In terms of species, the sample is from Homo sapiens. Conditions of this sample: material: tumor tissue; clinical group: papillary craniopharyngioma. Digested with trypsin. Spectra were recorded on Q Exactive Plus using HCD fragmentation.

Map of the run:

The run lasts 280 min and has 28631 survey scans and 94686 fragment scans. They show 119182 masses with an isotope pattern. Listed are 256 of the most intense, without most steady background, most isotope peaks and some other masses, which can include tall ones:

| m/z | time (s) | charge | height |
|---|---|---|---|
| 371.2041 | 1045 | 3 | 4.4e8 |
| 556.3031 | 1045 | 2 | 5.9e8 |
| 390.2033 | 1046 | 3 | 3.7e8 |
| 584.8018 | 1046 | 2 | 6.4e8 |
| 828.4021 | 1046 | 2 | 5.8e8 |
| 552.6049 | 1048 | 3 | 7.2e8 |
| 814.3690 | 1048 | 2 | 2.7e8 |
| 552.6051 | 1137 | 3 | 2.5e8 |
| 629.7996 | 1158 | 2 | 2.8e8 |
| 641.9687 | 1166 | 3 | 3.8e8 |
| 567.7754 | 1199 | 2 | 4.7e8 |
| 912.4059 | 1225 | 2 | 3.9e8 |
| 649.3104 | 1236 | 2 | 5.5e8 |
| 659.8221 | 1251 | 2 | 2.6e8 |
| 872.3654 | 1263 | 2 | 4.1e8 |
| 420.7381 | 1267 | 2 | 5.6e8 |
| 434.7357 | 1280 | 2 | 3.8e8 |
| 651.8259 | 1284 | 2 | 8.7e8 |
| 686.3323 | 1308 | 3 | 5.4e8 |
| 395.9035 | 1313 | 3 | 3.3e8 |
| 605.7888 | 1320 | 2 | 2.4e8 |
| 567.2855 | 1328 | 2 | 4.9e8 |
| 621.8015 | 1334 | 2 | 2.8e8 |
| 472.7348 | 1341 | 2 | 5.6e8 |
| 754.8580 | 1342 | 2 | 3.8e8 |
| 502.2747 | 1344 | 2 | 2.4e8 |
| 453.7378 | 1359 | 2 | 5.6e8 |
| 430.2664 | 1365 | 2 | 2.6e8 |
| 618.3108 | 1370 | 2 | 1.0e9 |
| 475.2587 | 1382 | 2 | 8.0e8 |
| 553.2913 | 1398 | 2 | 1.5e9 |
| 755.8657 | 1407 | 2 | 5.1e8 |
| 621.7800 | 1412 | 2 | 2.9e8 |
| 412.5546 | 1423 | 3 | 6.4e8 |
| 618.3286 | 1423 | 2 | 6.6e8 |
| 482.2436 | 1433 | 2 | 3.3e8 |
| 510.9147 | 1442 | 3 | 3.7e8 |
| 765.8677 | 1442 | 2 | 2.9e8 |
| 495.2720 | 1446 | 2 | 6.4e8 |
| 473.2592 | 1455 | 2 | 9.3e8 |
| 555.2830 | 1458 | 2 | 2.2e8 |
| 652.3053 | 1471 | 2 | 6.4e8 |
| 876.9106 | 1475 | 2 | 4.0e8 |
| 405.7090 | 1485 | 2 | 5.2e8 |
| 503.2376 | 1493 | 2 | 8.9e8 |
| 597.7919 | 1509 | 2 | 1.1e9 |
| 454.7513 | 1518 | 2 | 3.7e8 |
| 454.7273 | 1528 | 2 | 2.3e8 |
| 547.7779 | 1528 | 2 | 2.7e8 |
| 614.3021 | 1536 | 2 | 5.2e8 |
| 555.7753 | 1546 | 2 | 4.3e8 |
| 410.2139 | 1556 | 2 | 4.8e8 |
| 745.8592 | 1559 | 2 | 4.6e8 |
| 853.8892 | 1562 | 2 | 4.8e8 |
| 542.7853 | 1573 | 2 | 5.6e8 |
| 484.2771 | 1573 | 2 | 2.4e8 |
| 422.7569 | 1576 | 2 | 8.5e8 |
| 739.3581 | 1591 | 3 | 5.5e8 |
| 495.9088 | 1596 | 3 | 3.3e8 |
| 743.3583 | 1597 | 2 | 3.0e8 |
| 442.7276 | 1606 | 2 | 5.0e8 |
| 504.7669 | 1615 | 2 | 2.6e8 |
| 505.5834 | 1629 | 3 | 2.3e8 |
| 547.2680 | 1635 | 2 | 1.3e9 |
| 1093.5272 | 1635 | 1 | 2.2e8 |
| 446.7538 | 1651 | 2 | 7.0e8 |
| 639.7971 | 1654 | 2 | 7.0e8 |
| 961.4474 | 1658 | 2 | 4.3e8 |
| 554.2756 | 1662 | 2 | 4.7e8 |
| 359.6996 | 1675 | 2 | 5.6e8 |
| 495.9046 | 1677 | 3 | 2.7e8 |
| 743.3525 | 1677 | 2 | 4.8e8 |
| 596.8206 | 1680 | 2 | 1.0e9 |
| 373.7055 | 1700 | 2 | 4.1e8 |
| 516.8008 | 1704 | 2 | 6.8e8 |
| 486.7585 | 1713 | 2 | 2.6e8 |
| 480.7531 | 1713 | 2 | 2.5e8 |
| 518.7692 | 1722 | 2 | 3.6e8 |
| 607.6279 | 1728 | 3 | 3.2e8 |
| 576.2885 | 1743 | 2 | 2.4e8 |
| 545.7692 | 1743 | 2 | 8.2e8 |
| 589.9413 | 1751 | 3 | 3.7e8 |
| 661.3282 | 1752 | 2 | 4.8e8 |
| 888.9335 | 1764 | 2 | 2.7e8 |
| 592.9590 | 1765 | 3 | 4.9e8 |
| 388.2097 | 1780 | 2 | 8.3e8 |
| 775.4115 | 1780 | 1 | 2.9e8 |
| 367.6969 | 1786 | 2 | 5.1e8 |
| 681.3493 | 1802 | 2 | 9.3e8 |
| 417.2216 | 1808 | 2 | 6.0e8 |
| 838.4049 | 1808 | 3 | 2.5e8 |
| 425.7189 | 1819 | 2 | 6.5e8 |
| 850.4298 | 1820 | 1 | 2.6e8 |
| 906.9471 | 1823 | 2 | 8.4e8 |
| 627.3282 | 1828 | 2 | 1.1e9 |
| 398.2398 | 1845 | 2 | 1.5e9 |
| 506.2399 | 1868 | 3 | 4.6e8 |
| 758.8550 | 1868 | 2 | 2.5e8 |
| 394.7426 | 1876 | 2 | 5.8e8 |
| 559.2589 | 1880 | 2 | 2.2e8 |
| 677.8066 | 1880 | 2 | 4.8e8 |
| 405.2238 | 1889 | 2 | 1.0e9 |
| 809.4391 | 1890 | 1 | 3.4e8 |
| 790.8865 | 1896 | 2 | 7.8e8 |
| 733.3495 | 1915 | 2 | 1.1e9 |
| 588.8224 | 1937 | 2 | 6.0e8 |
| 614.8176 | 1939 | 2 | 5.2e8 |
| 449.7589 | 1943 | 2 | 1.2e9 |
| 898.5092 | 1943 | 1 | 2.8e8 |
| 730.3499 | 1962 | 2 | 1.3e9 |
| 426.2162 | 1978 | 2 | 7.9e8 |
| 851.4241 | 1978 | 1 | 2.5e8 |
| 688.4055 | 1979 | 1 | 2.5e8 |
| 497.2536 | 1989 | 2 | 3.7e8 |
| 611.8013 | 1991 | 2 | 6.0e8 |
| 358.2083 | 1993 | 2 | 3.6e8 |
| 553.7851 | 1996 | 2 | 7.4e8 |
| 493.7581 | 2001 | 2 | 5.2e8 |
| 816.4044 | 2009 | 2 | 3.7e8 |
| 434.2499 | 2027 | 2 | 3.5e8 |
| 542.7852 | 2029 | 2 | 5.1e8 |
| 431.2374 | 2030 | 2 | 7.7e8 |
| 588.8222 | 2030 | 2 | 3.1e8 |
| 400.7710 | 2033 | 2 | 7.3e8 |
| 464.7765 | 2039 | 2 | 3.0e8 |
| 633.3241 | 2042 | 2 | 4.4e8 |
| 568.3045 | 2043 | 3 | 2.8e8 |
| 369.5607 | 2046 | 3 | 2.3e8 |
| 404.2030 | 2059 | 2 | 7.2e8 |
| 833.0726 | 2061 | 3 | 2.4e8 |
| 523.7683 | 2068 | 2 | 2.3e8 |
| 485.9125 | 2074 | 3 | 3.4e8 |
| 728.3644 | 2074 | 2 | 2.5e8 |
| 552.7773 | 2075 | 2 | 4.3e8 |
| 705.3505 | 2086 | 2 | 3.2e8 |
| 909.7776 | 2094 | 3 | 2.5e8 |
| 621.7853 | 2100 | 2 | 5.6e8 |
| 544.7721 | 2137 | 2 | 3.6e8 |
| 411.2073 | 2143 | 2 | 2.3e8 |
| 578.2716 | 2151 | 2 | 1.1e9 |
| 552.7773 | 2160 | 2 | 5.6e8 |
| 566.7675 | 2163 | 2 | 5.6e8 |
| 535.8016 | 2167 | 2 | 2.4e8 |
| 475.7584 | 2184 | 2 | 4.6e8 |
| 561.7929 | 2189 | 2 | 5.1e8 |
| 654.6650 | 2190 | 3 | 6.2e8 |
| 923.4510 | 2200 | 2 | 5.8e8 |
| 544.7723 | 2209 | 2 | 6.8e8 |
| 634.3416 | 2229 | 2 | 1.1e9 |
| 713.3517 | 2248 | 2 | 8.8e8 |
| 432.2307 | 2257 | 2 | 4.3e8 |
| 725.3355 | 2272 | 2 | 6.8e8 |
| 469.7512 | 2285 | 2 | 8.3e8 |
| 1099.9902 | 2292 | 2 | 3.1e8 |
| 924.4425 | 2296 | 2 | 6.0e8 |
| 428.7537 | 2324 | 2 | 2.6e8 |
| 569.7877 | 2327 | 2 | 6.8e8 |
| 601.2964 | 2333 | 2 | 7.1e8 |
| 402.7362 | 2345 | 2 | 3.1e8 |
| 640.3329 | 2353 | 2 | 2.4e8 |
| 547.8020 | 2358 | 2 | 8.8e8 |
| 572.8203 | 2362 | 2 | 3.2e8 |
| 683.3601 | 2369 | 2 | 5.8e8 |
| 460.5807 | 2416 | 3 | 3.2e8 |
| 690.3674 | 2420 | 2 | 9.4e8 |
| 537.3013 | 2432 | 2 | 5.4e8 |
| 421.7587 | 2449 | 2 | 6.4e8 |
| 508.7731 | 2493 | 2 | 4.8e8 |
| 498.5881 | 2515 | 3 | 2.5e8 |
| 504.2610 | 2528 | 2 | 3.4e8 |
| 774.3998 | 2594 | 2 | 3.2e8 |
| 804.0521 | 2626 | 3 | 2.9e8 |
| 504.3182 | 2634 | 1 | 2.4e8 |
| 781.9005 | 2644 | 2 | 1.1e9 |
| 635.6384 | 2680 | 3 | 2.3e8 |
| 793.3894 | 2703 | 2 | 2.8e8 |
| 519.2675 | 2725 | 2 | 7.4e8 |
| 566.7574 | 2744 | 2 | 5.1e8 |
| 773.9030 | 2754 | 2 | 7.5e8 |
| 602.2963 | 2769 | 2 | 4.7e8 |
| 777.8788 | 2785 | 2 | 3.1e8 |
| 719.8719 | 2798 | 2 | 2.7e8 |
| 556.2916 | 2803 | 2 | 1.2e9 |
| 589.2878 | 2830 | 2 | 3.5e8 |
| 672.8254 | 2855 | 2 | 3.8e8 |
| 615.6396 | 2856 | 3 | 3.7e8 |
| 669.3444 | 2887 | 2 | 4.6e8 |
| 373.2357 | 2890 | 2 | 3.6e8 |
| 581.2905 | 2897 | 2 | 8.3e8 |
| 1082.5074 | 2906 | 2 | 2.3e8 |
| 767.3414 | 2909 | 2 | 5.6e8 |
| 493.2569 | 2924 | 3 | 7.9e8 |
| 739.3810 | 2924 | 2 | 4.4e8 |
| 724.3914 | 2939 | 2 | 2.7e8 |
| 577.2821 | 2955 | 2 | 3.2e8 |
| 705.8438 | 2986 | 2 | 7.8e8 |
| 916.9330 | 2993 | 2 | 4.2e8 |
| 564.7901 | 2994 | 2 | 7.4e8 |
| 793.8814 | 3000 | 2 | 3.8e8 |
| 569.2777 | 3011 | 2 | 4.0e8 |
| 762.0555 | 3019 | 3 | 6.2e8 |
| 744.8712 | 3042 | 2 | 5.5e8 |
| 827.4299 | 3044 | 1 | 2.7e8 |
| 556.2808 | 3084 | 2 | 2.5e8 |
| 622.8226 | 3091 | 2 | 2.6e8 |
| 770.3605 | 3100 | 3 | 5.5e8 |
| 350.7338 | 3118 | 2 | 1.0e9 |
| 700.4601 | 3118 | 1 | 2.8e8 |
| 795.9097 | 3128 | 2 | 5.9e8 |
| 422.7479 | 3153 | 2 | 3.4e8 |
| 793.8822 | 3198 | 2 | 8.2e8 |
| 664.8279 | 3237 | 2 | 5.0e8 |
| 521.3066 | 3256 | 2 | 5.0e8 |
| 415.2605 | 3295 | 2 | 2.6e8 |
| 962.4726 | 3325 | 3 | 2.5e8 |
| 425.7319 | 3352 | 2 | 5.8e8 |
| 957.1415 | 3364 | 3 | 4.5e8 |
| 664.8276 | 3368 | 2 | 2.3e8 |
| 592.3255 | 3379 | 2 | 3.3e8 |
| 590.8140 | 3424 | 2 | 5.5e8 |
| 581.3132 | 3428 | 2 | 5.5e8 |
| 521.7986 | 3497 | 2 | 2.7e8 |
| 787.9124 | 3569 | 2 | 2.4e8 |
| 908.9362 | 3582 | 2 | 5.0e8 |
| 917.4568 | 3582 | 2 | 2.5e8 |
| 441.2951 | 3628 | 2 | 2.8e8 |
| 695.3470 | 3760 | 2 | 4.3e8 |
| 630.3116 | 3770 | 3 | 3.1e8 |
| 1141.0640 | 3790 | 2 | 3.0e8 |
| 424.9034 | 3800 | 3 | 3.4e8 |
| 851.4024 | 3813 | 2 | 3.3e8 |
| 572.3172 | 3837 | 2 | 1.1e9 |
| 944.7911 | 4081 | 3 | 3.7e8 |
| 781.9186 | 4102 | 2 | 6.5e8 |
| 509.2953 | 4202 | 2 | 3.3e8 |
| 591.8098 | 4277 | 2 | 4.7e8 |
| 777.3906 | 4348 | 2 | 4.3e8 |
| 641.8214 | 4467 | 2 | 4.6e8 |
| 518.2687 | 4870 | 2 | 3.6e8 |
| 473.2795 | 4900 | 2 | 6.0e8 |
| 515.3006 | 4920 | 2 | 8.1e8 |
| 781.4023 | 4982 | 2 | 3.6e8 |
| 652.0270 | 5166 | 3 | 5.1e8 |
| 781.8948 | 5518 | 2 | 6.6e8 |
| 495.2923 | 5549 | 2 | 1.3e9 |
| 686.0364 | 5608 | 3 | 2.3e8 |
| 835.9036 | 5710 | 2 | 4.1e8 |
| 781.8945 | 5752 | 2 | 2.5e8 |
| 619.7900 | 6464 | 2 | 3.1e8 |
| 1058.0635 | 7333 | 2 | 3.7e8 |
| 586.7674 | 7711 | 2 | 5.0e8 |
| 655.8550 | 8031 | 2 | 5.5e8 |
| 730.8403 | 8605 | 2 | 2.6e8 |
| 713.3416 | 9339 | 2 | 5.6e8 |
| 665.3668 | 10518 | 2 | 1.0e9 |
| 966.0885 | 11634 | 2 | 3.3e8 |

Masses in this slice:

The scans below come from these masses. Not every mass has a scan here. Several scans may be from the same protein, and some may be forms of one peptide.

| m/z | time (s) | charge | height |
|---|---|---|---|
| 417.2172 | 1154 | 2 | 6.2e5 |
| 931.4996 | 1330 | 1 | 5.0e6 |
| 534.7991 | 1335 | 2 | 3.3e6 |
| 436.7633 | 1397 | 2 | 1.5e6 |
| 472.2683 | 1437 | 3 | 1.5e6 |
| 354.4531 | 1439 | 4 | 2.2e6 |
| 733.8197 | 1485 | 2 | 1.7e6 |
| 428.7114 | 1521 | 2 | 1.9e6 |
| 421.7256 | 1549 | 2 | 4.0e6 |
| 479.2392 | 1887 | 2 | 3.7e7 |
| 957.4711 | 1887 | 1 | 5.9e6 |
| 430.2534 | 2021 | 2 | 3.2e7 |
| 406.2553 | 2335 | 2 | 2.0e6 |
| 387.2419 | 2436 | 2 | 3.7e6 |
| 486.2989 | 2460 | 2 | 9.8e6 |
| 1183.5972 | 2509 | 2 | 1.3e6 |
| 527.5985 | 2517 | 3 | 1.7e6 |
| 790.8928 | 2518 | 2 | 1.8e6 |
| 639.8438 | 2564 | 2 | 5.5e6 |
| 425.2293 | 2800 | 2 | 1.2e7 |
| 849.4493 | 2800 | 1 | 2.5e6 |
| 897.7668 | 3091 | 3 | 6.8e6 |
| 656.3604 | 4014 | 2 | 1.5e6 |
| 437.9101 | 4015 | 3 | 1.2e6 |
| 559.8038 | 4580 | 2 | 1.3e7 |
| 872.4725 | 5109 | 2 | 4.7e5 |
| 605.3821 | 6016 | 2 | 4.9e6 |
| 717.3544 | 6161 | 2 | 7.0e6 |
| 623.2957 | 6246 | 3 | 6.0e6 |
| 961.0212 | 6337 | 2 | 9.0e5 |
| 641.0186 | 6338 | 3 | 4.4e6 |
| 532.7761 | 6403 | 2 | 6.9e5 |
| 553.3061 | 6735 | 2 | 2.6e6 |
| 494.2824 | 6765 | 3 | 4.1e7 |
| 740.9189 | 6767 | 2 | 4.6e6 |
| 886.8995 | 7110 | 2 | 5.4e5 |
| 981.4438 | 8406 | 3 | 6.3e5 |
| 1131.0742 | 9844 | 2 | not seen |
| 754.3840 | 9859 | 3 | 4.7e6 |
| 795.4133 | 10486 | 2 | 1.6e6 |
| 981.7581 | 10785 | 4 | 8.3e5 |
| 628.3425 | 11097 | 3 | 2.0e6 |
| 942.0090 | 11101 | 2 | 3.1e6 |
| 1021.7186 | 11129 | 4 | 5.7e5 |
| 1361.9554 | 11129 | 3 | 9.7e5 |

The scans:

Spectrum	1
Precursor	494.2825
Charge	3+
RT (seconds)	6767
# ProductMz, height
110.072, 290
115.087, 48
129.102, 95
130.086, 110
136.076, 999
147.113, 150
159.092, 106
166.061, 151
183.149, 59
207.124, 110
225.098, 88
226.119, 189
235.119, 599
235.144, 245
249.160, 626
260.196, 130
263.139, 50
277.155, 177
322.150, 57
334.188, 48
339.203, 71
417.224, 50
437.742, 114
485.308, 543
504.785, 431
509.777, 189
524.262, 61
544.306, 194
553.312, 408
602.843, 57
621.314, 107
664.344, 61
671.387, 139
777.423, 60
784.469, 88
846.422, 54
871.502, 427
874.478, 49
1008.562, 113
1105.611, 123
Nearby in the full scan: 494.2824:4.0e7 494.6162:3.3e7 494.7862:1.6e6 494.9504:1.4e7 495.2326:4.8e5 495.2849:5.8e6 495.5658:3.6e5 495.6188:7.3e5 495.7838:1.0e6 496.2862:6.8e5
Match: LYVPHSLWPQIK (very strong)
Peaks accounted for:
110.072  Imm-H
129.102  y1-H2O
130.086  y1-NH3
136.076  Imm-Y
147.113  y1
159.092  Imm-W
207.124  internal PH-CO
225.098  internal HS
226.119  internal PQ
235.119  internal PH
235.144  internal YV-CO
249.160  a2
260.196  y2
263.139  internal YV
277.155  b2
322.150  internal PHS
334.188  internal VPH
339.203  internal PQI
485.308  y4
504.785  y8(2+)
524.262  internal HSLW
544.306  y9-H2O(2+)
553.312  y9(2+)
602.843  y10(2+)
621.314  internal PHSLW
671.387  y5
784.469  y6
871.502  y7
1008.562  y8
1105.611  y9

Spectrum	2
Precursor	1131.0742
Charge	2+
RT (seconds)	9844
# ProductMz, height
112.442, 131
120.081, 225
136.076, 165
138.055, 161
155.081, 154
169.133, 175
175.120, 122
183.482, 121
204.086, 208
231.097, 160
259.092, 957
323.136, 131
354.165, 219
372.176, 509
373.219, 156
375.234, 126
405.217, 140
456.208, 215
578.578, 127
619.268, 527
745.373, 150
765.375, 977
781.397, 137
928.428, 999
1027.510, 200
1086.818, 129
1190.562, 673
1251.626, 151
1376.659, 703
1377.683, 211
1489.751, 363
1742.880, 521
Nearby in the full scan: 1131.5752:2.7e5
Match: EEIFGPVLSVYVYPDDKYK (very strong)
Peaks accounted for:
120.081  Imm-F
136.076  Imm-Y
155.081  internal GP
231.097  a2
259.092  b2
354.165  b3-H2O
372.176  b3
456.208  internal PDDK
619.268  internal PDDKY
745.373  y12(2+)
765.375  y6
928.428  y7
1027.510  y8
1190.562  y9
1376.659  y11
1489.751  y12
1742.880  y15

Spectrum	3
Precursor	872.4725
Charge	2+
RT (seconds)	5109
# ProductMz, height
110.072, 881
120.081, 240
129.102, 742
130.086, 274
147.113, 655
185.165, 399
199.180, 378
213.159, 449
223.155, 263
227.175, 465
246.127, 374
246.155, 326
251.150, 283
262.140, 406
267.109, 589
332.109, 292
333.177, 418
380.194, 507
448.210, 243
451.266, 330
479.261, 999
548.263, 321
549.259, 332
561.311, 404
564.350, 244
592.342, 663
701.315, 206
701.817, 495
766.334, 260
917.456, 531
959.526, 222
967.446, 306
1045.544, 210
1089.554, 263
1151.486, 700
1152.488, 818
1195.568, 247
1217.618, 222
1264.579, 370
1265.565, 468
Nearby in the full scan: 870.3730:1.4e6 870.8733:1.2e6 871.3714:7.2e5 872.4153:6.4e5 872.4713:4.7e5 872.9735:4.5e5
Match: LIIEETKPC(+57.02)VPVSMK (strong)
Peaks accounted for:
129.102  y1-H2O
130.086  y1-NH3
147.113  y1
199.180  a2
227.175  b2
561.311  y5
917.456  y8
1045.544  y9

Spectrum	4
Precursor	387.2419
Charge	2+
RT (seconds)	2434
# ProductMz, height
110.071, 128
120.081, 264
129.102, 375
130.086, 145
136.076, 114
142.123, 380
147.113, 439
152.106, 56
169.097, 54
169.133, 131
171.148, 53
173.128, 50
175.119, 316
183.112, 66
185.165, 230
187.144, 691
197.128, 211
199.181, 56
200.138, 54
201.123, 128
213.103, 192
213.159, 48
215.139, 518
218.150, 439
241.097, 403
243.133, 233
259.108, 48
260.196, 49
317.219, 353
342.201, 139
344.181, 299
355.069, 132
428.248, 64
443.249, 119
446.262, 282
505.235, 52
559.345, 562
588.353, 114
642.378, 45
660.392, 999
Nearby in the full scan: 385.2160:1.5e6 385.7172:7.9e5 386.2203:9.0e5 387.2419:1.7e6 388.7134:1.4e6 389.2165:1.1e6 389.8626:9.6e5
Match: ITLEVAK (very strong)
Peaks accounted for:
129.102  y1-H2O
130.086  y1-NH3
147.113  y1
187.144  a2
197.128  b2-H2O
200.138  y2-H2O
201.123  y2-NH3
215.139  b2
218.150  y2
243.133  internal LE
317.219  y3
342.201  internal LEV
344.181  internal TLE
428.248  y4-H2O
443.249  internal TLEV
446.262  y4
559.345  y5
642.378  y6-H2O
660.392  y6

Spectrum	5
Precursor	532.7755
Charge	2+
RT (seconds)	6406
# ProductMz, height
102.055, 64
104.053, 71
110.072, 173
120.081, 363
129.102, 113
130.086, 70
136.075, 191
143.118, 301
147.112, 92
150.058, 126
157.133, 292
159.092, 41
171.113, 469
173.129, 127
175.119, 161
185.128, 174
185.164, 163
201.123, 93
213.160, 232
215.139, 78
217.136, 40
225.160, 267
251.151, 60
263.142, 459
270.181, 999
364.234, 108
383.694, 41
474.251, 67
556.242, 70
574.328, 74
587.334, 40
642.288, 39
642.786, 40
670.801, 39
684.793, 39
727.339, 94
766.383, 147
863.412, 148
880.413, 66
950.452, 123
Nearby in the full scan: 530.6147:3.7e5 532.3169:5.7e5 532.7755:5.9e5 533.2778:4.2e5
Match: ALNPLDYMK (very strong)
Peaks accounted for:
104.053  Imm-M
129.102  y1-H2O
130.086  y1-NH3
136.075  Imm-Y
147.112  y1
157.133  a2
185.128  b2
383.694  y6(2+)
556.242  y4
766.383  y6
880.413  y7

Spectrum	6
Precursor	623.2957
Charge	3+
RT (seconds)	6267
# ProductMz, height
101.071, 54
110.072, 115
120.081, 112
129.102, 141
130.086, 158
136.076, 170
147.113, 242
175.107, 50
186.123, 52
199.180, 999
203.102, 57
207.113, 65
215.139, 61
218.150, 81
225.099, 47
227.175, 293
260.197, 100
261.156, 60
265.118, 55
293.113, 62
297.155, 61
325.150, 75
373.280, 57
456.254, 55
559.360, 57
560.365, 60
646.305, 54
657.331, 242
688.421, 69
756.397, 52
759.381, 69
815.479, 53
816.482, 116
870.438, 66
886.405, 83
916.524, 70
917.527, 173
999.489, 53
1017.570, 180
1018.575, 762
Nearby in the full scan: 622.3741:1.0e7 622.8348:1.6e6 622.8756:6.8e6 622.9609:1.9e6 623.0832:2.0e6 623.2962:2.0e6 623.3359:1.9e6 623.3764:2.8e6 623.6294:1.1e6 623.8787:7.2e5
Match: QNVAYEYLC(+57.02)HLEEAK picked at isotope +1 (strong)
Peaks accounted for:
101.071  a1
110.072  Imm-H
129.102  y1-H2O
130.086  y1-NH3
136.076  Imm-Y
147.113  y1
218.150  y2
225.099  b2-H2O
325.150  b3-NH3
646.305  y10(2+)
886.405  y7
999.489  y8
Apparently also in the isolation window: LITTQQWLIK, 2+, precursor 622.37. Ions: b2 227.175, y2 260.197, y3 373.280, y4 559.360, y6 815.479, y7 916.524, y8 1017.570

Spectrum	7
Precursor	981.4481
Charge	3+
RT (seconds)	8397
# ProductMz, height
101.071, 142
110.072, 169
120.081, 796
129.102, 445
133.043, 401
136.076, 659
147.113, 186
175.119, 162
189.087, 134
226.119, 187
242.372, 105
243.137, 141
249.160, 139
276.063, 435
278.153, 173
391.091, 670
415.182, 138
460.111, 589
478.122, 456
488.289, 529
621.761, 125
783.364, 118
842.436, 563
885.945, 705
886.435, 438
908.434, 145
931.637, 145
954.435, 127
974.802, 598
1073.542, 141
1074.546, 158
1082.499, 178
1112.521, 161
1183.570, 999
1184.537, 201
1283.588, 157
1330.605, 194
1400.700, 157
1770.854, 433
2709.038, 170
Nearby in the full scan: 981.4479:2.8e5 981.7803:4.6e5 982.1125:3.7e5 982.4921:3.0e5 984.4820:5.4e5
Match: C(+57.02)DDSVGYFVEPC(+57.02)IVESKDPQEPIMK (strong)
Peaks accounted for:
101.071  Imm-Q
120.081  Imm-F
129.102  y1-H2O
133.043  a1
136.076  Imm-Y
147.113  y1
226.119  internal PQ
276.063  b2
278.153  y2
391.091  b3
460.111  b4-H2O
478.122  b4
488.289  y4
842.436  y7
885.945  y15(2+)
1073.542  y18(2+)
1183.570  y20(2+)
1400.700  y12
1770.854  y15

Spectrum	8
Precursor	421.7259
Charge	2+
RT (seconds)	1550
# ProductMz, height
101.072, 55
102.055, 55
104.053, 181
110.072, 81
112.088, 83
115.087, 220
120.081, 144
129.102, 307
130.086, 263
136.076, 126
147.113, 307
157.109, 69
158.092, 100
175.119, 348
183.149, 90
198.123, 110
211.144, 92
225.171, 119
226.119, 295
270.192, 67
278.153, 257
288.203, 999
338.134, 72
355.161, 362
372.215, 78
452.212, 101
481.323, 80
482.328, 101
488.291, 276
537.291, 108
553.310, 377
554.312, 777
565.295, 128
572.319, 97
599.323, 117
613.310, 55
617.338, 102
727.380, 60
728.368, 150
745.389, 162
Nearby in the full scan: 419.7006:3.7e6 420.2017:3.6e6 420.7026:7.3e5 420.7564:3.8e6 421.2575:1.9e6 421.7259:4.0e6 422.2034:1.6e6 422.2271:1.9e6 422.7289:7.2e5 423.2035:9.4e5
Compared with scan 7, this peptide measures about 2099.89 Da lighter. Shared peaks include that scan's y1, y2 and y4.
Match: PQEPIMK (very strong)
Peaks accounted for:
101.072  Imm-Q
102.055  Imm-E
104.053  Imm-M
129.102  y1-H2O
130.086  y1-NH3
147.113  y1
198.123  a2
226.119  b2
278.153  y2
338.134  b3-NH3
355.161  b3
452.212  b4
488.291  y4
565.295  b5
599.323  y5-H2O
617.338  y5
727.380  y6-H2O
728.368  y6-NH3
745.389  y6

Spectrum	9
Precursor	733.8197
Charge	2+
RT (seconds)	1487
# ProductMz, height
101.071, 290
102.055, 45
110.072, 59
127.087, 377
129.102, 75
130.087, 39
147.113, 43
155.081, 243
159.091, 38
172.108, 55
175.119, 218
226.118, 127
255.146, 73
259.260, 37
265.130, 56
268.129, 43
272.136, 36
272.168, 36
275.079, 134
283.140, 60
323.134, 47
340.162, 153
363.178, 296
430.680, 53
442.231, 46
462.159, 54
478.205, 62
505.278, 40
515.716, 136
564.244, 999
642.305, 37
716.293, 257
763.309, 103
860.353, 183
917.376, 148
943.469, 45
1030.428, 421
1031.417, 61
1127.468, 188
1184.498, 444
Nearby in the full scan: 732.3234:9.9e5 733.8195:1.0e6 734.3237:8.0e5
Match: GPQGPP(+15.99)GPP(+15.99)GDDGMR (moderate)
Peaks accounted for:
101.071  Imm-Q
127.087  a2
155.081  b2
175.119  y1
226.118  internal PQ
255.146  a3
265.130  b3-H2O
268.129  internal GPP(+15.99)
283.140  b3
323.134  b4-NH3
340.162  b4
363.178  y3
430.680  y8(2+)
478.205  y4
515.716  y10(2+)
564.244  y11(2+)
763.309  y7
860.353  y8
917.376  y9
1030.428  y10
1127.468  y11
1184.498  y12

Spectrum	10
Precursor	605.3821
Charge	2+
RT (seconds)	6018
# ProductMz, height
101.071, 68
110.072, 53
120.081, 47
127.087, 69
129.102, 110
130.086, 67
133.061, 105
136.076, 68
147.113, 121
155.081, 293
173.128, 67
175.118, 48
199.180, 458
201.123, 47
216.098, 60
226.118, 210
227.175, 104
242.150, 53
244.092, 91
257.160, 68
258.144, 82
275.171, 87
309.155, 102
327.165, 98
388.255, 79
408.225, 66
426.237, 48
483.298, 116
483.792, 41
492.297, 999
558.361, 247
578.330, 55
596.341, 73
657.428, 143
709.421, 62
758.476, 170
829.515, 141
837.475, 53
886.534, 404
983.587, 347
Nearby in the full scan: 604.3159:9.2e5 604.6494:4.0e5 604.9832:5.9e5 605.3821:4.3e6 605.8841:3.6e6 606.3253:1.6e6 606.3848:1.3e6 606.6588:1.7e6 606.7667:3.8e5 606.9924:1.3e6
Match: LIPGATVGLLQK (very strong)
Peaks accounted for:
101.071  Imm-Q
127.087  internal PG-CO
129.102  y1-H2O
130.086  y1-NH3
147.113  y1
155.081  internal PG
173.128  internal TV-CO
199.180  a2
201.123  internal TV
226.118  internal PGA
227.175  b2
242.150  internal LQ
257.160  y2-H2O
258.144  y2-NH3
275.171  y2
327.165  internal PGAT
388.255  y3
426.237  internal PGATV
492.297  y10(2+)
558.361  y5
657.428  y6
709.421  b8
758.476  y7
829.515  y8
886.534  y9
983.587  y10

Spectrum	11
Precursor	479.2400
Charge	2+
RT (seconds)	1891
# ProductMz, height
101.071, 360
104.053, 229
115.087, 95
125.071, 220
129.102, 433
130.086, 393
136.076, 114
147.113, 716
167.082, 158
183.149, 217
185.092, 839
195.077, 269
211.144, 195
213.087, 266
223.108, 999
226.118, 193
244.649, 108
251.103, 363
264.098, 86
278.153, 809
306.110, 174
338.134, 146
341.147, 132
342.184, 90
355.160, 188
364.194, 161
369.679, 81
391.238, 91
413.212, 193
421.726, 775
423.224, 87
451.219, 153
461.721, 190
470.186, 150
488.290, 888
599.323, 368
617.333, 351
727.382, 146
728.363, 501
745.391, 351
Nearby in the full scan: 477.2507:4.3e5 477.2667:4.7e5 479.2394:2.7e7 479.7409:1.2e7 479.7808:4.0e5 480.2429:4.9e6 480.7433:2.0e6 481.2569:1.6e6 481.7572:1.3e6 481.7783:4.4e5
Compared with scan 8, this peptide measures about 115.03 Da heavier. Recurring here: scan 8's y1, y2, y4, y5 and y6. Moved by the same mass: that scan's b2 to 341.147 (b3 here), b3 to 470.186 (b4 here).
Match: DPQEPIMK (very strong)
Peaks accounted for:
101.071  Imm-Q
104.053  Imm-M
129.102  y1-H2O
130.086  y1-NH3
147.113  y1
183.149  internal PI-CO
185.092  a2
195.077  b2-H2O
211.144  internal PI
213.087  b2
226.118  internal PQ
244.649  y4(2+)
278.153  y2
341.147  b3
342.184  internal PIM
355.160  internal PQE
364.194  y6-H2O(2+)
391.238  y3
413.212  y7-NH3(2+)
421.726  y7(2+)
470.186  b4
488.290  y4
599.323  y5-H2O
617.333  y5
727.382  y6-H2O
728.363  y6-NH3
745.391  y6

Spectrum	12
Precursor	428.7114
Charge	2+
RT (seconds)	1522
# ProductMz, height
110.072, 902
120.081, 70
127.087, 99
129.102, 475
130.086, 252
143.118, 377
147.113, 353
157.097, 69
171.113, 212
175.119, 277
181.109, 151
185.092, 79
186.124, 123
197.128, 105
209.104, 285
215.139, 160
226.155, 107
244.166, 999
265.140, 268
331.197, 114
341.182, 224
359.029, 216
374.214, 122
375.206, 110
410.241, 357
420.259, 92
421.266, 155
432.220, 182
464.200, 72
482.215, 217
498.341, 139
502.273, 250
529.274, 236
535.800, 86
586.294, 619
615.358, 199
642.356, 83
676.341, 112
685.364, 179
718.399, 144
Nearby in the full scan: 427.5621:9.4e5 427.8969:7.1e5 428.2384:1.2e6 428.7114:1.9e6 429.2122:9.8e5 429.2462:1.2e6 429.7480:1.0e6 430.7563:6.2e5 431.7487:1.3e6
Match: HAWSPMK (strong)
Peaks accounted for:
110.072  Imm-H
129.102  y1-H2O
130.086  y1-NH3
147.113  y1
181.109  a2
209.104  b2
375.206  y3
464.200  b4-H2O
482.215  b4

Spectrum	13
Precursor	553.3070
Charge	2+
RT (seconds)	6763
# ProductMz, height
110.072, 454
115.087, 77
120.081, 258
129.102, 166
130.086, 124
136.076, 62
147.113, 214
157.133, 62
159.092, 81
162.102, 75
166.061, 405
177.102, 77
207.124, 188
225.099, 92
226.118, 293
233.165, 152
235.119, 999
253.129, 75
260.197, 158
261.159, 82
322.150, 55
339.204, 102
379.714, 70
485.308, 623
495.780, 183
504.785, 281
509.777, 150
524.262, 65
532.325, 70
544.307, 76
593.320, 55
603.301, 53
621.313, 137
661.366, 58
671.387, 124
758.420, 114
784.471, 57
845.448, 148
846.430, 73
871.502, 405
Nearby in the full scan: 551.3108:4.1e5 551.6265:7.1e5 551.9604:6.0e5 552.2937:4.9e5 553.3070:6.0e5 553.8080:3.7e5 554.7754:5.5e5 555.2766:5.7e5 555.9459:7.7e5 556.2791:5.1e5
Relative to scan 1, the neutral mass is about 375.23 Da lighter. The peaks in common include scan 1's y1, y2, y4, y5, y6, y7 and y8(2+).
Match: PHSLWPQIK (strong)
Peaks accounted for:
110.072  Imm-H
129.102  y1-H2O
130.086  y1-NH3
147.113  y1
159.092  Imm-W
207.124  a2
225.099  internal HS
226.118  internal PQ
235.119  b2
260.197  y2
322.150  b3
339.204  internal PQI
485.308  y4
495.780  y8-H2O(2+)
504.785  y8(2+)
524.262  internal HSLW
544.307  p-H2O(2+)
593.320  a5
603.301  b5-H2O
621.313  b5
671.387  y5
784.471  y6
846.430  b7
871.502  y7

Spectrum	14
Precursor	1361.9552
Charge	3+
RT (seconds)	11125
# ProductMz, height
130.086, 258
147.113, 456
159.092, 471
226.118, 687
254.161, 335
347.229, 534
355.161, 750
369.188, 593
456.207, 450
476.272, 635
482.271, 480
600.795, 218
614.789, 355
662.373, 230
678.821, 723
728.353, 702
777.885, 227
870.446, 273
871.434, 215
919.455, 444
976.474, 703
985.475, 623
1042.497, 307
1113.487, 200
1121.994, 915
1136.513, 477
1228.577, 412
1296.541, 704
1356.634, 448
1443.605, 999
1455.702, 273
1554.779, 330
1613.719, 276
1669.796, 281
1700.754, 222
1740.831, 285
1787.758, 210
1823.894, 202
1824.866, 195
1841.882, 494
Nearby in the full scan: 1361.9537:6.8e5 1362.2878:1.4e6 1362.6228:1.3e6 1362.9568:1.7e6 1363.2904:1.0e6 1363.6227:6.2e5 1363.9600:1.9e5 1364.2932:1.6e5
Match: RPDLPSGFDGWQVVDATPQETSSGIFC(+57.02)C(+57.02)GPC(+57.02)SVESIK (very strong)
Peaks accounted for:
130.086  y1-NH3
147.113  y1
159.092  Imm-W
226.118  internal PQ
254.161  b2
347.229  y3
355.161  internal PQE
369.188  b3
456.207  internal TPQE
476.272  y4
482.271  b4
614.789  b11(2+)
662.373  y6
678.821  b12(2+)
728.353  b13(2+)
777.885  b14(2+)
870.446  b8
919.455  y8
976.474  y9
985.475  b9
1042.497  b10
1113.487  y20-NH3(2+)
1121.994  y20(2+)
1136.513  y10
1228.577  b11
1296.541  y11
1356.634  b12
1443.605  y12
1455.702  b13
1554.779  b14
1613.719  y14
1669.796  b15
1700.754  y15
1740.831  b16
1824.866  b17-NH3
1841.882  b17

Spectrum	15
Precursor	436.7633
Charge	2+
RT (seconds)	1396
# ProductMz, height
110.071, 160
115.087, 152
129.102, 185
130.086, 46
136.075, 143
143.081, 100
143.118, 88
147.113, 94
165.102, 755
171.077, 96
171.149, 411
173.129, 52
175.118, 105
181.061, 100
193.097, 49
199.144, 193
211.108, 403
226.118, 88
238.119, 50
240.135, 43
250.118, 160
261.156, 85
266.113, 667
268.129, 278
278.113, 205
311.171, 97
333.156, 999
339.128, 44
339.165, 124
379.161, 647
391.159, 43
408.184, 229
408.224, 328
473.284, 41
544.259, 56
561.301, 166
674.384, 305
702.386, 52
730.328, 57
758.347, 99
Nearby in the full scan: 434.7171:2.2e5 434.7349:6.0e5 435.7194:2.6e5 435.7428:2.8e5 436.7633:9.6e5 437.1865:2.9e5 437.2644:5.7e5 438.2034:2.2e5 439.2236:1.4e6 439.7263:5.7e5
Match: VVLTQANK (very strong)
Peaks accounted for:
129.102  y1-H2O
130.086  y1-NH3
147.113  y1
171.149  a2
199.144  b2
261.156  y2
561.301  y5
674.384  y6

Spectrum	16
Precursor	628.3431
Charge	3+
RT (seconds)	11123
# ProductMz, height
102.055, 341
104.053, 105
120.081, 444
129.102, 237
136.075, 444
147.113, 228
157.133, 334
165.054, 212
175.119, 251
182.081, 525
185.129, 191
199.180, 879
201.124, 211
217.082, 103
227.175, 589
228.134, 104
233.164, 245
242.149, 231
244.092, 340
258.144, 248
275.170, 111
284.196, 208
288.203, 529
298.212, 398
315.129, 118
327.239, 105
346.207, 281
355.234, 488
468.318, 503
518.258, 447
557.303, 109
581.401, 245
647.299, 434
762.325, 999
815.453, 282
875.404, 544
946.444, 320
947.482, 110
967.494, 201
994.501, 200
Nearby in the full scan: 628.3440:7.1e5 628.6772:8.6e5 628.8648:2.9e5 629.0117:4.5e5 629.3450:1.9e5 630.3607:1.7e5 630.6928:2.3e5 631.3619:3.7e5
Match: ILAIGLINEALDEGDAQK (very strong)
Peaks accounted for:
102.055  Imm-E
129.102  y1-H2O
147.113  y1
157.133  internal LA-CO
185.129  internal LA
199.180  a2
227.175  b2
228.134  internal IN
242.149  internal AIG
244.092  internal NE
258.144  y2-NH3
275.170  y2
284.196  internal IGL
298.212  b3
315.129  internal NEA
346.207  y3
355.234  internal LAIG
468.318  b5
518.258  y5
581.401  b6
647.299  y6
762.325  y7
875.404  y8
946.444  y9

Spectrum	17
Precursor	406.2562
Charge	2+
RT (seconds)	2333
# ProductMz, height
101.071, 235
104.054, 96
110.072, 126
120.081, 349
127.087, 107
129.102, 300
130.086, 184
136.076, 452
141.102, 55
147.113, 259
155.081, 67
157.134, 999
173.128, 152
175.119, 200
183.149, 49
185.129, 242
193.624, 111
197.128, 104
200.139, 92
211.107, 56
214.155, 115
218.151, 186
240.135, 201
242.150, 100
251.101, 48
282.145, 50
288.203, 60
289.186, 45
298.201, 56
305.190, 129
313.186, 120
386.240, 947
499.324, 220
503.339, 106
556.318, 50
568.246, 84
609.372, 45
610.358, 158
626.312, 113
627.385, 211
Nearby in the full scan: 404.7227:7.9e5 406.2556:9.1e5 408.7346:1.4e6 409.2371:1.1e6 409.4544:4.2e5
Match: ALQIPAAK (very strong)
Peaks accounted for:
101.071  Imm-Q
129.102  y1-H2O
130.086  y1-NH3
147.113  y1
157.134  a2
185.129  b2
193.624  y4(2+)
200.139  y2-H2O
214.155  internal LQ-CO
218.151  y2
240.135  internal PAA
242.150  internal LQ
289.186  y3
313.186  b3
386.240  y4
499.324  y5
610.358  y6-NH3
627.385  y6

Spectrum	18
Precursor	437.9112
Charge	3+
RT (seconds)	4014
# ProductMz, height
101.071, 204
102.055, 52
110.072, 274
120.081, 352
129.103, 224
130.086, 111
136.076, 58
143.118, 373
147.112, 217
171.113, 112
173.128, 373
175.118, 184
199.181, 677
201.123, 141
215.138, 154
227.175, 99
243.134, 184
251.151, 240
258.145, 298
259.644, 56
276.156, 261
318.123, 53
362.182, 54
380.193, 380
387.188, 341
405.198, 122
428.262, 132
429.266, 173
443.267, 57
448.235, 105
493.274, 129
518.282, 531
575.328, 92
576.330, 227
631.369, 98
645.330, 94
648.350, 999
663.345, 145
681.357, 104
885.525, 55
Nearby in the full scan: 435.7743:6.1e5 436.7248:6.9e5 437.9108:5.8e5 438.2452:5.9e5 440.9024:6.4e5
Match: LHELTSLLEEK (very strong)
Peaks accounted for:
102.055  Imm-E
110.072  Imm-H
129.103  y1-H2O
130.086  y1-NH3
147.112  y1
251.151  b2
258.145  y2-H2O
259.644  y4(2+)
276.156  y2
362.182  b3-H2O
380.193  b3
387.188  y3-H2O
405.198  y3
493.274  b4
518.282  y4
631.369  y5
663.345  b6-H2O
681.357  b6

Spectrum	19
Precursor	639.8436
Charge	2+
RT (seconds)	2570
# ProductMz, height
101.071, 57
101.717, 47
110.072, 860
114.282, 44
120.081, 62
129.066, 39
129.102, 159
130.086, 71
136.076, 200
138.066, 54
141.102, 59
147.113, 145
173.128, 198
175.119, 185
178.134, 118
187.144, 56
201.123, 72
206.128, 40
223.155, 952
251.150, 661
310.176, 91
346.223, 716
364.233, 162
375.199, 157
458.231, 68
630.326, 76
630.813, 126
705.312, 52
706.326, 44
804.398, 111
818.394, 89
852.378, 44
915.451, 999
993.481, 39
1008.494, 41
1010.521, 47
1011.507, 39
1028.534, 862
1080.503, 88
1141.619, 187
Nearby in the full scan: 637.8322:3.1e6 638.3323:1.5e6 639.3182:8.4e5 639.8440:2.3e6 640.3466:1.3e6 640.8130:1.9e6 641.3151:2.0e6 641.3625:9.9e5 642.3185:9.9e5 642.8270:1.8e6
Match: HILPLTNDAER (very strong)
Peaks accounted for:
110.072  Imm-H
175.119  y1
223.155  a2
251.150  b2
346.223  b3-H2O
364.233  b3
375.199  y3
458.231  y8(2+)
705.312  y6
818.394  y7
915.451  y8
1010.521  y9-H2O
1011.507  y9-NH3
1028.534  y9
1141.619  y10

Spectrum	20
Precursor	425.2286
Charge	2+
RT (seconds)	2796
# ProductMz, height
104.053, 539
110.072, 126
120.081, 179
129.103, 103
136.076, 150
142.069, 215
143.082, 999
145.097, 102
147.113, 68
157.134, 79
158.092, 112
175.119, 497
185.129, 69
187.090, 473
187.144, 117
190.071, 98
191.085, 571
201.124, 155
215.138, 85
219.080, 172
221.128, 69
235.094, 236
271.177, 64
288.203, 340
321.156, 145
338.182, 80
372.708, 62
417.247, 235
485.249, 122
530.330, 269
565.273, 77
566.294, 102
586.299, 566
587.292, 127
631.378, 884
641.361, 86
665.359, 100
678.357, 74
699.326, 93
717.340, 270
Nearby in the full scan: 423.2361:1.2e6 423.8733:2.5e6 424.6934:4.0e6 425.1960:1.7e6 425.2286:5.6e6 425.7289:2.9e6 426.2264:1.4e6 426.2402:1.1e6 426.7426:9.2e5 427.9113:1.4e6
Match: SMTLEIR (very strong)
Peaks accounted for:
104.053  Imm-M
158.092  y1-NH3
175.119  y1
187.144  internal TL-CO
191.085  a2
215.138  internal TL
219.080  b2
271.177  y2-NH3
288.203  y2
372.708  y6-H2O(2+)
417.247  y3
530.330  y4
631.378  y5

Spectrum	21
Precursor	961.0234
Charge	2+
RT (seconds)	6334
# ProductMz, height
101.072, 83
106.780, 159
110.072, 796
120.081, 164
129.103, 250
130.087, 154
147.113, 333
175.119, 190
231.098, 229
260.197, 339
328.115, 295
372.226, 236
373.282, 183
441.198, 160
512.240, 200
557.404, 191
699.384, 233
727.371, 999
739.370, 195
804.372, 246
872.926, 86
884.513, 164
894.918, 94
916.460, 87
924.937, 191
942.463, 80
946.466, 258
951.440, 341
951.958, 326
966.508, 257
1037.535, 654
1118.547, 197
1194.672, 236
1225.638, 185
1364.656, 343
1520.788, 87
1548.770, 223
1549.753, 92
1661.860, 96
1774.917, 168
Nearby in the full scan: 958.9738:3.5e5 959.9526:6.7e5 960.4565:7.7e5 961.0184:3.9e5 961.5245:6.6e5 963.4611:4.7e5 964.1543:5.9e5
Match: REEAAAVPAAAPDDLALLK (strong)
Peaks accounted for:
129.103  y1-H2O
130.087  y1-NH3
147.113  y1
260.197  y2
328.115  internal PDD
373.282  y3
441.198  internal PDDL
512.240  internal PDDLA
557.404  y5
699.384  a7
727.371  b7
739.370  b15(2+)
884.513  y8
966.508  b10
1037.535  b11
1194.672  y12
1364.656  b14
1548.770  b16
1661.860  b17
1774.917  b18

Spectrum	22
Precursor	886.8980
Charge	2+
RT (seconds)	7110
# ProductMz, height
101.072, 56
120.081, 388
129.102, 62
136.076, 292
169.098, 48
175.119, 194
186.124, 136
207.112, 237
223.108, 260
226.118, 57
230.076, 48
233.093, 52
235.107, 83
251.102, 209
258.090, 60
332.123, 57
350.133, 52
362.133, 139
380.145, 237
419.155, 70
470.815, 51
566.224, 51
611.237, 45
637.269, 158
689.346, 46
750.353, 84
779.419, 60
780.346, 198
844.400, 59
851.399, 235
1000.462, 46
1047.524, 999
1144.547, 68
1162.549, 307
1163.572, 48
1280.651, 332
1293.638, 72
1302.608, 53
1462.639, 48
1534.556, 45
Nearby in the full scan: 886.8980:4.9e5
Match: SFDNFDPVTLSSC(+57.02)QR (very strong)
Peaks accounted for:
101.072  Imm-Q
120.081  Imm-F
175.119  y1
207.112  a2
230.076  internal DN
235.107  b2
332.123  b3-H2O
350.133  b3
611.237  b5
637.269  y5
750.353  y6
851.399  y7
1047.524  y9
1144.547  y10-H2O
1162.549  y10

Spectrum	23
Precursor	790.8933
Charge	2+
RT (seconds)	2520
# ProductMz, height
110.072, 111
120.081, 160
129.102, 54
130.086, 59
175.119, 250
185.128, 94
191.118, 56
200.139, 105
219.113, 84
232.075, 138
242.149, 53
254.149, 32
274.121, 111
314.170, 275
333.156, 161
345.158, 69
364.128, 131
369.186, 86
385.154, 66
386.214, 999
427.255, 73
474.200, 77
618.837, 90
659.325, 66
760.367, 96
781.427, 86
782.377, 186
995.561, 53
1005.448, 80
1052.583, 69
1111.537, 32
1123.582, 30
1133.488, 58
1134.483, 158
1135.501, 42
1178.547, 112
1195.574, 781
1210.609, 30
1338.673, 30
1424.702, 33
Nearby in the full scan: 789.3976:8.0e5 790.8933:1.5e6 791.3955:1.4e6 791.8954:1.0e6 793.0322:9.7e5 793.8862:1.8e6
Match: REYLLQYNDPNR (strong)
Peaks accounted for:
175.119  y1
242.149  internal LQ
369.186  y3-NH3
386.214  y3
782.377  p-NH3(2+)
1178.547  b9-NH3
1195.574  b9
1424.702  y11

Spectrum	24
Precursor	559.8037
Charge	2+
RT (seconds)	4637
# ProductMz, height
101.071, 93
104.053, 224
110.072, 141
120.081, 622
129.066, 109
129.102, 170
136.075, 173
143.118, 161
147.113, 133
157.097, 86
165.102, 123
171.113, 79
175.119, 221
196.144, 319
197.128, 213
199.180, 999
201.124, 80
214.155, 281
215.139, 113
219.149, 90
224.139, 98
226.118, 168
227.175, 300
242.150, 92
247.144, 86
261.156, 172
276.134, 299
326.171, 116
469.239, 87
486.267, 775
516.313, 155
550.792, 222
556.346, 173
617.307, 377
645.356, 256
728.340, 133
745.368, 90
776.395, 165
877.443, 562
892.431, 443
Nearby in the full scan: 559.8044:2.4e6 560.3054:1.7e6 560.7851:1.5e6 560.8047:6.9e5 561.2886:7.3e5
Match: LIFQMPQNK (very strong)
Peaks accounted for:
101.071  Imm-Q
104.053  Imm-M
120.081  Imm-F
129.102  y1-H2O
147.113  y1
199.180  a2
226.118  internal PQ
227.175  b2
261.156  y2
276.134  internal FQ
469.239  y4-NH3
486.267  y4
617.307  y5
728.340  y6-NH3
745.368  y6
892.431  y7

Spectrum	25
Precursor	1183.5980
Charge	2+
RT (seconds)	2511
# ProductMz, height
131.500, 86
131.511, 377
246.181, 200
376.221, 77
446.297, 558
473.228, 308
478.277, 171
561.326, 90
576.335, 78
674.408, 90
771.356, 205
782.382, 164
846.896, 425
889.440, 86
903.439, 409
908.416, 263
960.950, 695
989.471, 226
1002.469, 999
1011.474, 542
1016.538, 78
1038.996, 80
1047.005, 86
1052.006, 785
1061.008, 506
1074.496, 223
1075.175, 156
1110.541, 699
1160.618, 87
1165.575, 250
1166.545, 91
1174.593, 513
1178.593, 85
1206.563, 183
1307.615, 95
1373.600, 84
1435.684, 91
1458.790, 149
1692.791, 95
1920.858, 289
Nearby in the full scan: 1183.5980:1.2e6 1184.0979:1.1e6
Match: RGAGM(+15.99)PGQHGQITQQELDTVVK (weak); else RGAGMP(+15.99)GQHGQITQQELDTVVK (very weak)
Fragments explained for the leading candidate:
246.181  y2
446.297  y4
561.326  y5
674.408  y6
771.356  b8
782.382  b15(2+)
846.896  b16(2+)
903.439  b17(2+)
908.416  b9
960.950  b18(2+)
1002.469  b19-H2O(2+)
1011.474  b19(2+)
1052.006  b20-H2O(2+)
1061.008  b20(2+)
1110.541  b21(2+)
1160.618  y10
1174.593  p-H2O(2+)
1206.563  b12
1307.615  b13
1435.684  b14
1458.790  y13
1692.791  b16

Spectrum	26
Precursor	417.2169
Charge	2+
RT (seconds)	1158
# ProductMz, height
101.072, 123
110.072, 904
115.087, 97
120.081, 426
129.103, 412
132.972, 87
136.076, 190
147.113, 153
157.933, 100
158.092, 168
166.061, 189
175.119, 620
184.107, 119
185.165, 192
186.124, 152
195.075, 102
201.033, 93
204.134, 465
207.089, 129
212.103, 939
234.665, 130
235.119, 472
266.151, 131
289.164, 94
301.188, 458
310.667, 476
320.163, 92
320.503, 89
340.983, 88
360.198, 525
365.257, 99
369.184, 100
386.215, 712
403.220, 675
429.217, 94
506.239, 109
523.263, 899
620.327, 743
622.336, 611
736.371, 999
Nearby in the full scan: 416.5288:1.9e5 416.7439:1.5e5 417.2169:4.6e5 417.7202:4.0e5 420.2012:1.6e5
Match: PNVYANR (very strong)
Peaks accounted for:
136.076  Imm-Y
158.092  y1-NH3
175.119  y1
184.107  a2
195.075  b2-NH3
212.103  b2
289.164  y2
360.198  y3
506.239  y4-NH3
523.263  y4
622.336  y5
736.371  y6

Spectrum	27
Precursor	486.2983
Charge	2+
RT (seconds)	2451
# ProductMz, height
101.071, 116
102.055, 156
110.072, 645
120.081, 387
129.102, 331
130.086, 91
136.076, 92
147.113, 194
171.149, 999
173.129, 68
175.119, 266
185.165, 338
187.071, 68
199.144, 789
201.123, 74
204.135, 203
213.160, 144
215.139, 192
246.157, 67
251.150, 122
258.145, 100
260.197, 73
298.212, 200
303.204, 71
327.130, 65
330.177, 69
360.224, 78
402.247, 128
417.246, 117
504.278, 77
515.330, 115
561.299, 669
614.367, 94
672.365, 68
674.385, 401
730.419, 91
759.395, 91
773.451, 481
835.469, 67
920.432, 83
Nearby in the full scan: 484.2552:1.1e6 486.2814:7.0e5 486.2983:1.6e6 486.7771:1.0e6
Match: VVVLGSGGVGK (very strong)
Peaks accounted for:
129.102  y1-H2O
130.086  y1-NH3
147.113  y1
171.149  a2
185.165  internal VL-CO
199.144  b2
204.135  y2
213.160  internal VL
258.145  internal LGS
298.212  b3
303.204  y3
360.224  y4
417.246  y5
504.278  y6
561.299  y7
674.385  y8
773.451  y9

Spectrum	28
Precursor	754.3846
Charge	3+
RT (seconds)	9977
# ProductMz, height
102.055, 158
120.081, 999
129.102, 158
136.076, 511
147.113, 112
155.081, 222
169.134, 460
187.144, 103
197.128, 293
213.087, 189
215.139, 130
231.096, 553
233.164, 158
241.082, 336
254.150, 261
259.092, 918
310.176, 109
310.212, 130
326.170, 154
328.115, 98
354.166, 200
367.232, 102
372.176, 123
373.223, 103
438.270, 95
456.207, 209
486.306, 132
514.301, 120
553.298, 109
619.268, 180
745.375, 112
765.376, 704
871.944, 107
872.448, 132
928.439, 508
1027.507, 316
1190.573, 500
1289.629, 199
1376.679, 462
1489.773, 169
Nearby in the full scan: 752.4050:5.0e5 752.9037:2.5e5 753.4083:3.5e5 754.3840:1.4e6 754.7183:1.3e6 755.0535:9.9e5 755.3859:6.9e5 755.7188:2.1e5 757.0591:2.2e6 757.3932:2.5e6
Same neutral mass as scan 2, at another charge, but 2 min later. Shared peaks include scan 2's b2, b3, y6, y7, y8, y9, y11 and y12(2+).
Match: EEIFGPVLSVYVYPDDKYK (very strong)
Peaks accounted for:
102.055  a1
120.081  Imm-F
129.102  y1-H2O
136.076  Imm-Y
147.113  y1
155.081  internal GP
169.134  internal PV-CO
197.128  internal PV
213.087  internal PD
231.096  a2
241.082  b2-H2O
254.150  internal GPV
259.092  b2
310.176  y2
310.212  internal PVL
328.115  internal PDD
354.166  b3-H2O
367.232  internal GPVL
372.176  b3
438.270  y3
456.207  y7-NH3(2+)
553.298  y4
619.268  internal PDDKY
745.375  y12(2+)
765.376  y6
871.944  y15(2+)
872.448  y15(2+) M+1
928.439  y7
1027.507  y8
1190.573  y9
1289.629  y10
1376.679  y11

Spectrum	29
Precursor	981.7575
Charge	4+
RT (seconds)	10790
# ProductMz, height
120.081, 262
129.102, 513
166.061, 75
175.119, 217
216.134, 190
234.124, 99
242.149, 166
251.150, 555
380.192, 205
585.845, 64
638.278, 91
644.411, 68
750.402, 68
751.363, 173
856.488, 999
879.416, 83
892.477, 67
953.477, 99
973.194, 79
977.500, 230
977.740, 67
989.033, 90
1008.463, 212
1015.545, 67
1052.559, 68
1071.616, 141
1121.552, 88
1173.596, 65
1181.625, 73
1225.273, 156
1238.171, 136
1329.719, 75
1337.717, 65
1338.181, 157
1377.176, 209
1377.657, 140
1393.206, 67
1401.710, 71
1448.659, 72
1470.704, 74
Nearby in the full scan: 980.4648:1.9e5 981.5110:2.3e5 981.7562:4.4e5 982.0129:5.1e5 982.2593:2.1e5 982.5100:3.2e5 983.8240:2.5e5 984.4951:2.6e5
Match: LHEEEIQELQAQIQEQHVQIDVDVSKPDLTAALR picked at isotope +1 (moderate); else LHEEEIQELQ(+0.98)AQIQEQHVQIDVDVSKPDLTAALR (very weak)
Fragments explained for the leading candidate:
175.119  y1
216.134  internal SK
242.149  internal IQ
251.150  b2
380.192  b3
585.845  y11(2+)
638.278  b5
644.411  y6
750.402  y14(2+)
751.363  b6
856.488  y8
879.416  b7
989.033  y18(2+)
1008.463  b8
1015.545  y27(3+)
1071.616  y10
1121.552  b9
1181.625  y21(2+)
1238.171  y22(2+)
1337.717  y24(2+)
1377.176  b23(2+)
1393.206  y25-NH3(2+)

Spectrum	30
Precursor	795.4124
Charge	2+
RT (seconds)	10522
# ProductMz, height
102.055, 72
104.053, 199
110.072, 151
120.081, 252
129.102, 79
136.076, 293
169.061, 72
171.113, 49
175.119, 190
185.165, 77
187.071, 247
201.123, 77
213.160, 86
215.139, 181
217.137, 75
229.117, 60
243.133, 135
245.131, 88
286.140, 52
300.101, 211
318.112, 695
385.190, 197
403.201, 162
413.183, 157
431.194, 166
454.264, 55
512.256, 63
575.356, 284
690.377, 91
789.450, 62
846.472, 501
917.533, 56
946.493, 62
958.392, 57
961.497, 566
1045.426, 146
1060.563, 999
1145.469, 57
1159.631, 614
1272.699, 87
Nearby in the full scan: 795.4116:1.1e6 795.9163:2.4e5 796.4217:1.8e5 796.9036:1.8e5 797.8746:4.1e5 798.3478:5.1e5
Match: EGMLVVN(+0.98)GVDLLSSR (very strong)
Peaks accounted for:
102.055  a1
104.053  Imm-M
169.061  b2-H2O
175.119  y1
185.165  internal LV-CO
187.071  b2
201.123  internal LS
213.160  internal LV
217.137  internal ML-CO
229.117  internal DL
245.131  internal ML
300.101  b3-H2O
318.112  b3
403.201  a4
413.183  b4-H2O
431.194  b4
512.256  b5-H2O
575.356  y5
690.377  y6
789.450  y7
846.472  y8
961.497  y9
1060.563  y10
1159.631  y11
1272.699  y12

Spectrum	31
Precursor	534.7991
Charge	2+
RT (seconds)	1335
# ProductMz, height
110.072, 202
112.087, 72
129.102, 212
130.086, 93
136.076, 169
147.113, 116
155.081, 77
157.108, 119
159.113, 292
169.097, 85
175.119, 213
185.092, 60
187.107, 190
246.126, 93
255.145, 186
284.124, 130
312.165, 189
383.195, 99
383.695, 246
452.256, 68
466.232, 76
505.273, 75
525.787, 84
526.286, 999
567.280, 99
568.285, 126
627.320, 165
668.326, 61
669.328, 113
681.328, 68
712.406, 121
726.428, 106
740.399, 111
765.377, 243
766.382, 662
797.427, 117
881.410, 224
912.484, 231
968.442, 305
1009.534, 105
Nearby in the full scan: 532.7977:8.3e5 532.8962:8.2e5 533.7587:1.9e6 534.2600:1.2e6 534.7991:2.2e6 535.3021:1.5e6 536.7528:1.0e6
Match: RGEVGQIGPR (very strong)
Peaks accounted for:
112.087  Imm-R-NH3
157.108  y1-H2O
175.119  y1
255.145  y2-NH3
312.165  y3-NH3
525.787  p-H2O(2+)
526.286  p-NH3(2+)
627.320  b6
712.406  a7
726.428  y7
740.399  b7
797.427  b8
912.484  y9

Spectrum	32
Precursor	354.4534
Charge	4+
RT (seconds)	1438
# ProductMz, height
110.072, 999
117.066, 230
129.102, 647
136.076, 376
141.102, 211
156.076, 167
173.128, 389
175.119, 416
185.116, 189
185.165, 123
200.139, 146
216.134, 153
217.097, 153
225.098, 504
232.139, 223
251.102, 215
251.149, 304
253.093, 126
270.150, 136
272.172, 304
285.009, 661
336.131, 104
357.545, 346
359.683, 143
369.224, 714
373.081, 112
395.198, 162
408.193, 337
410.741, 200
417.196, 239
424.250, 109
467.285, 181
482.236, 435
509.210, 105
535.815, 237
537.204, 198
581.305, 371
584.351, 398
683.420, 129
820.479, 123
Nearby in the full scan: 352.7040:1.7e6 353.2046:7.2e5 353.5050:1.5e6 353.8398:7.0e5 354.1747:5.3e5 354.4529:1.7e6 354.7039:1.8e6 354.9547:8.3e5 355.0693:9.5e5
Match: GSSLHLHVSKPPR (very strong)
Peaks accounted for:
110.072  Imm-H
117.066  a2
175.119  y1
185.116  y3(2+)
216.134  internal SK
251.149  internal LH
272.172  y2
357.545  y9(3+)
369.224  y3
410.741  y7(2+)
424.250  y11(3+)
467.285  y8(2+)
482.236  b5
535.815  y9(2+)
584.351  y5
683.420  y6
820.479  y7

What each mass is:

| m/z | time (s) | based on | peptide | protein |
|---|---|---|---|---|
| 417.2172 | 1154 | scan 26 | PNVYANR | TGM1 |
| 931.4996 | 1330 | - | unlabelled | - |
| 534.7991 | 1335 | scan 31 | RGEVGQIGPR | COL11A1 |
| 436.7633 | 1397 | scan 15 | VVLTQANK | SEC31A |
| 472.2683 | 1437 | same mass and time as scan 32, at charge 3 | GSSLHLHVSKPPR | NCLN |
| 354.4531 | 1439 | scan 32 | GSSLHLHVSKPPR | NCLN |
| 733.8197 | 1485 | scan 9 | GPQGPP(+15.99)GPP(+15.99)GDDGMR (uncertain) | COL11A1, if the peptide is right |
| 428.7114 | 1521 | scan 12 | HAWSPMK | PAPPA |
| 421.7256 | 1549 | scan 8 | PQEPIMK | ALDH4A1 |
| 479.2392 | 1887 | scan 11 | DPQEPIMK | ALDH4A1 |
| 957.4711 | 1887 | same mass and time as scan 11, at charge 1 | DPQEPIMK | ALDH4A1 |
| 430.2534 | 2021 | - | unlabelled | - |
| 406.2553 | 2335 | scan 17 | ALQIPAAK | IQGAP1 |
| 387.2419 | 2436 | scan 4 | ITLEVAK | ATP6V1A |
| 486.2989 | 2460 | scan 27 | VVVLGSGGVGK | RAP2C (or a close relative) |
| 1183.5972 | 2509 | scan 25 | RGAGM(+15.99)PGQHGQITQQELDTVVK (site uncertain) | LMAN1 |
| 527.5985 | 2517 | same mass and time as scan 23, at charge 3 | REYLLQYNDPNR | NDUFB4 |
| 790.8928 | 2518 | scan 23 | REYLLQYNDPNR | NDUFB4 |
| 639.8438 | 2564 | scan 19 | HILPLTNDAER | ITGB6 |
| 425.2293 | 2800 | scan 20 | SMTLEIR | SDHA |
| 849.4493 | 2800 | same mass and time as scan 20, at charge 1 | SMTLEIR | SDHA |
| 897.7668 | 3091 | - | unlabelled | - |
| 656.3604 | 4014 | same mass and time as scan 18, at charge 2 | LHELTSLLEEK | POF1B |
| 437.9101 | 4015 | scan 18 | LHELTSLLEEK | POF1B |
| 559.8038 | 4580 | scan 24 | LIFQMPQNK | IQGAP1 (or a close relative) |
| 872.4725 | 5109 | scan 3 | LIIEETKPC(+57.02)VPVSMK | ANK3 |
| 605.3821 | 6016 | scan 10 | LIPGATVGLLQK | ITGB6 |
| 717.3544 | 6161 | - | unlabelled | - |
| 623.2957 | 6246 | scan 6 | QNVAYEYLC(+57.02)HLEEAK picked at isotope +1 | IQGAP1 |
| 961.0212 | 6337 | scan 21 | REEAAAVPAAAPDDLALLK | MTDH |
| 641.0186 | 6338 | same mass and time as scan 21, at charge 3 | REEAAAVPAAAPDDLALLK | MTDH |
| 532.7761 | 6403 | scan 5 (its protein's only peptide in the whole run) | ALNPLDYMK | SLC8B1 (rests on one peptide) |
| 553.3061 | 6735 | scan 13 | PHSLWPQIK | ALDH4A1 |
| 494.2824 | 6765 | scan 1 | LYVPHSLWPQIK | ALDH4A1 |
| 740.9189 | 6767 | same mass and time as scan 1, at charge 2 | LYVPHSLWPQIK | ALDH4A1 |
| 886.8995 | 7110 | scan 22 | SFDNFDPVTLSSC(+57.02)QR | PAPPA |
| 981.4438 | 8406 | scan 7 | C(+57.02)DDSVGYFVEPC(+57.02)IVESKDPQEPIMK | ALDH4A1 |
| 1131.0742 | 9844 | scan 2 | EEIFGPVLSVYVYPDDKYK | ALDH4A1 |
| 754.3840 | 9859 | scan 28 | EEIFGPVLSVYVYPDDKYK | ALDH4A1 |
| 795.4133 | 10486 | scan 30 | EGMLVVN(+0.98)GVDLLSSR | TGM1 |
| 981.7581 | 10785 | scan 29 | LHEEEIQELQAQIQEQHVQIDVDVSKPDLTAALR picked at isotope +1 (modification uncertain) | VIM |
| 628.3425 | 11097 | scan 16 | ILAIGLINEALDEGDAQK | IQGAP1 |
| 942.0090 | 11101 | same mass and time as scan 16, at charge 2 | ILAIGLINEALDEGDAQK | IQGAP1 |
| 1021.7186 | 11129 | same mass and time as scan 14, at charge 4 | RPDLPSGFDGWQVVDATPQETSSGIFC(+57.02)C(+57.02)GPC(+57.02)SVESIK | TGM1 |
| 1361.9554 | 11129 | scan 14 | RPDLPSGFDGWQVVDATPQETSSGIFC(+57.02)C(+57.02)GPC(+57.02)SVESIK | TGM1 |

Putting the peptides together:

- Scans 1, 2, 7, 8, 11, 13 and 28: 6 peptides of Delta-1-pyrroline-5-carboxylate dehydrogenase, mitochondrial (ALDH4A1, P30038). These scans cover residues 354-365 and 421-464 of its 563 residues.
- Scans 6, 16, 17 and 24: 4 peptides of Ras GTPase-activating-like protein IQGAP1 (IQGAP1, P46940). These scans cover residues 37-51, 539-556, 560-567 and 989-997 of its 1657 residues. 1 of the peptides could also come from a close relative.
- Scans 10 and 19: 2 peptides of Integrin beta-6 (ITGB6, P18564). These scans cover residues 212-222 and 344-355 of its 788 residues.
- Scans 12 and 22: 2 peptides of Pappalysin-1 (PAPPA, Q13219). These scans cover residues 295-301 and 1180-1194 of its 1627 residues.
- Scans 14, 26 and 30: 3 peptides of Protein-glutamine gamma-glutamyltransferase K (TGM1, P22735). These scans cover residues 107-121, 445-481 and 567-573 of its 817 residues.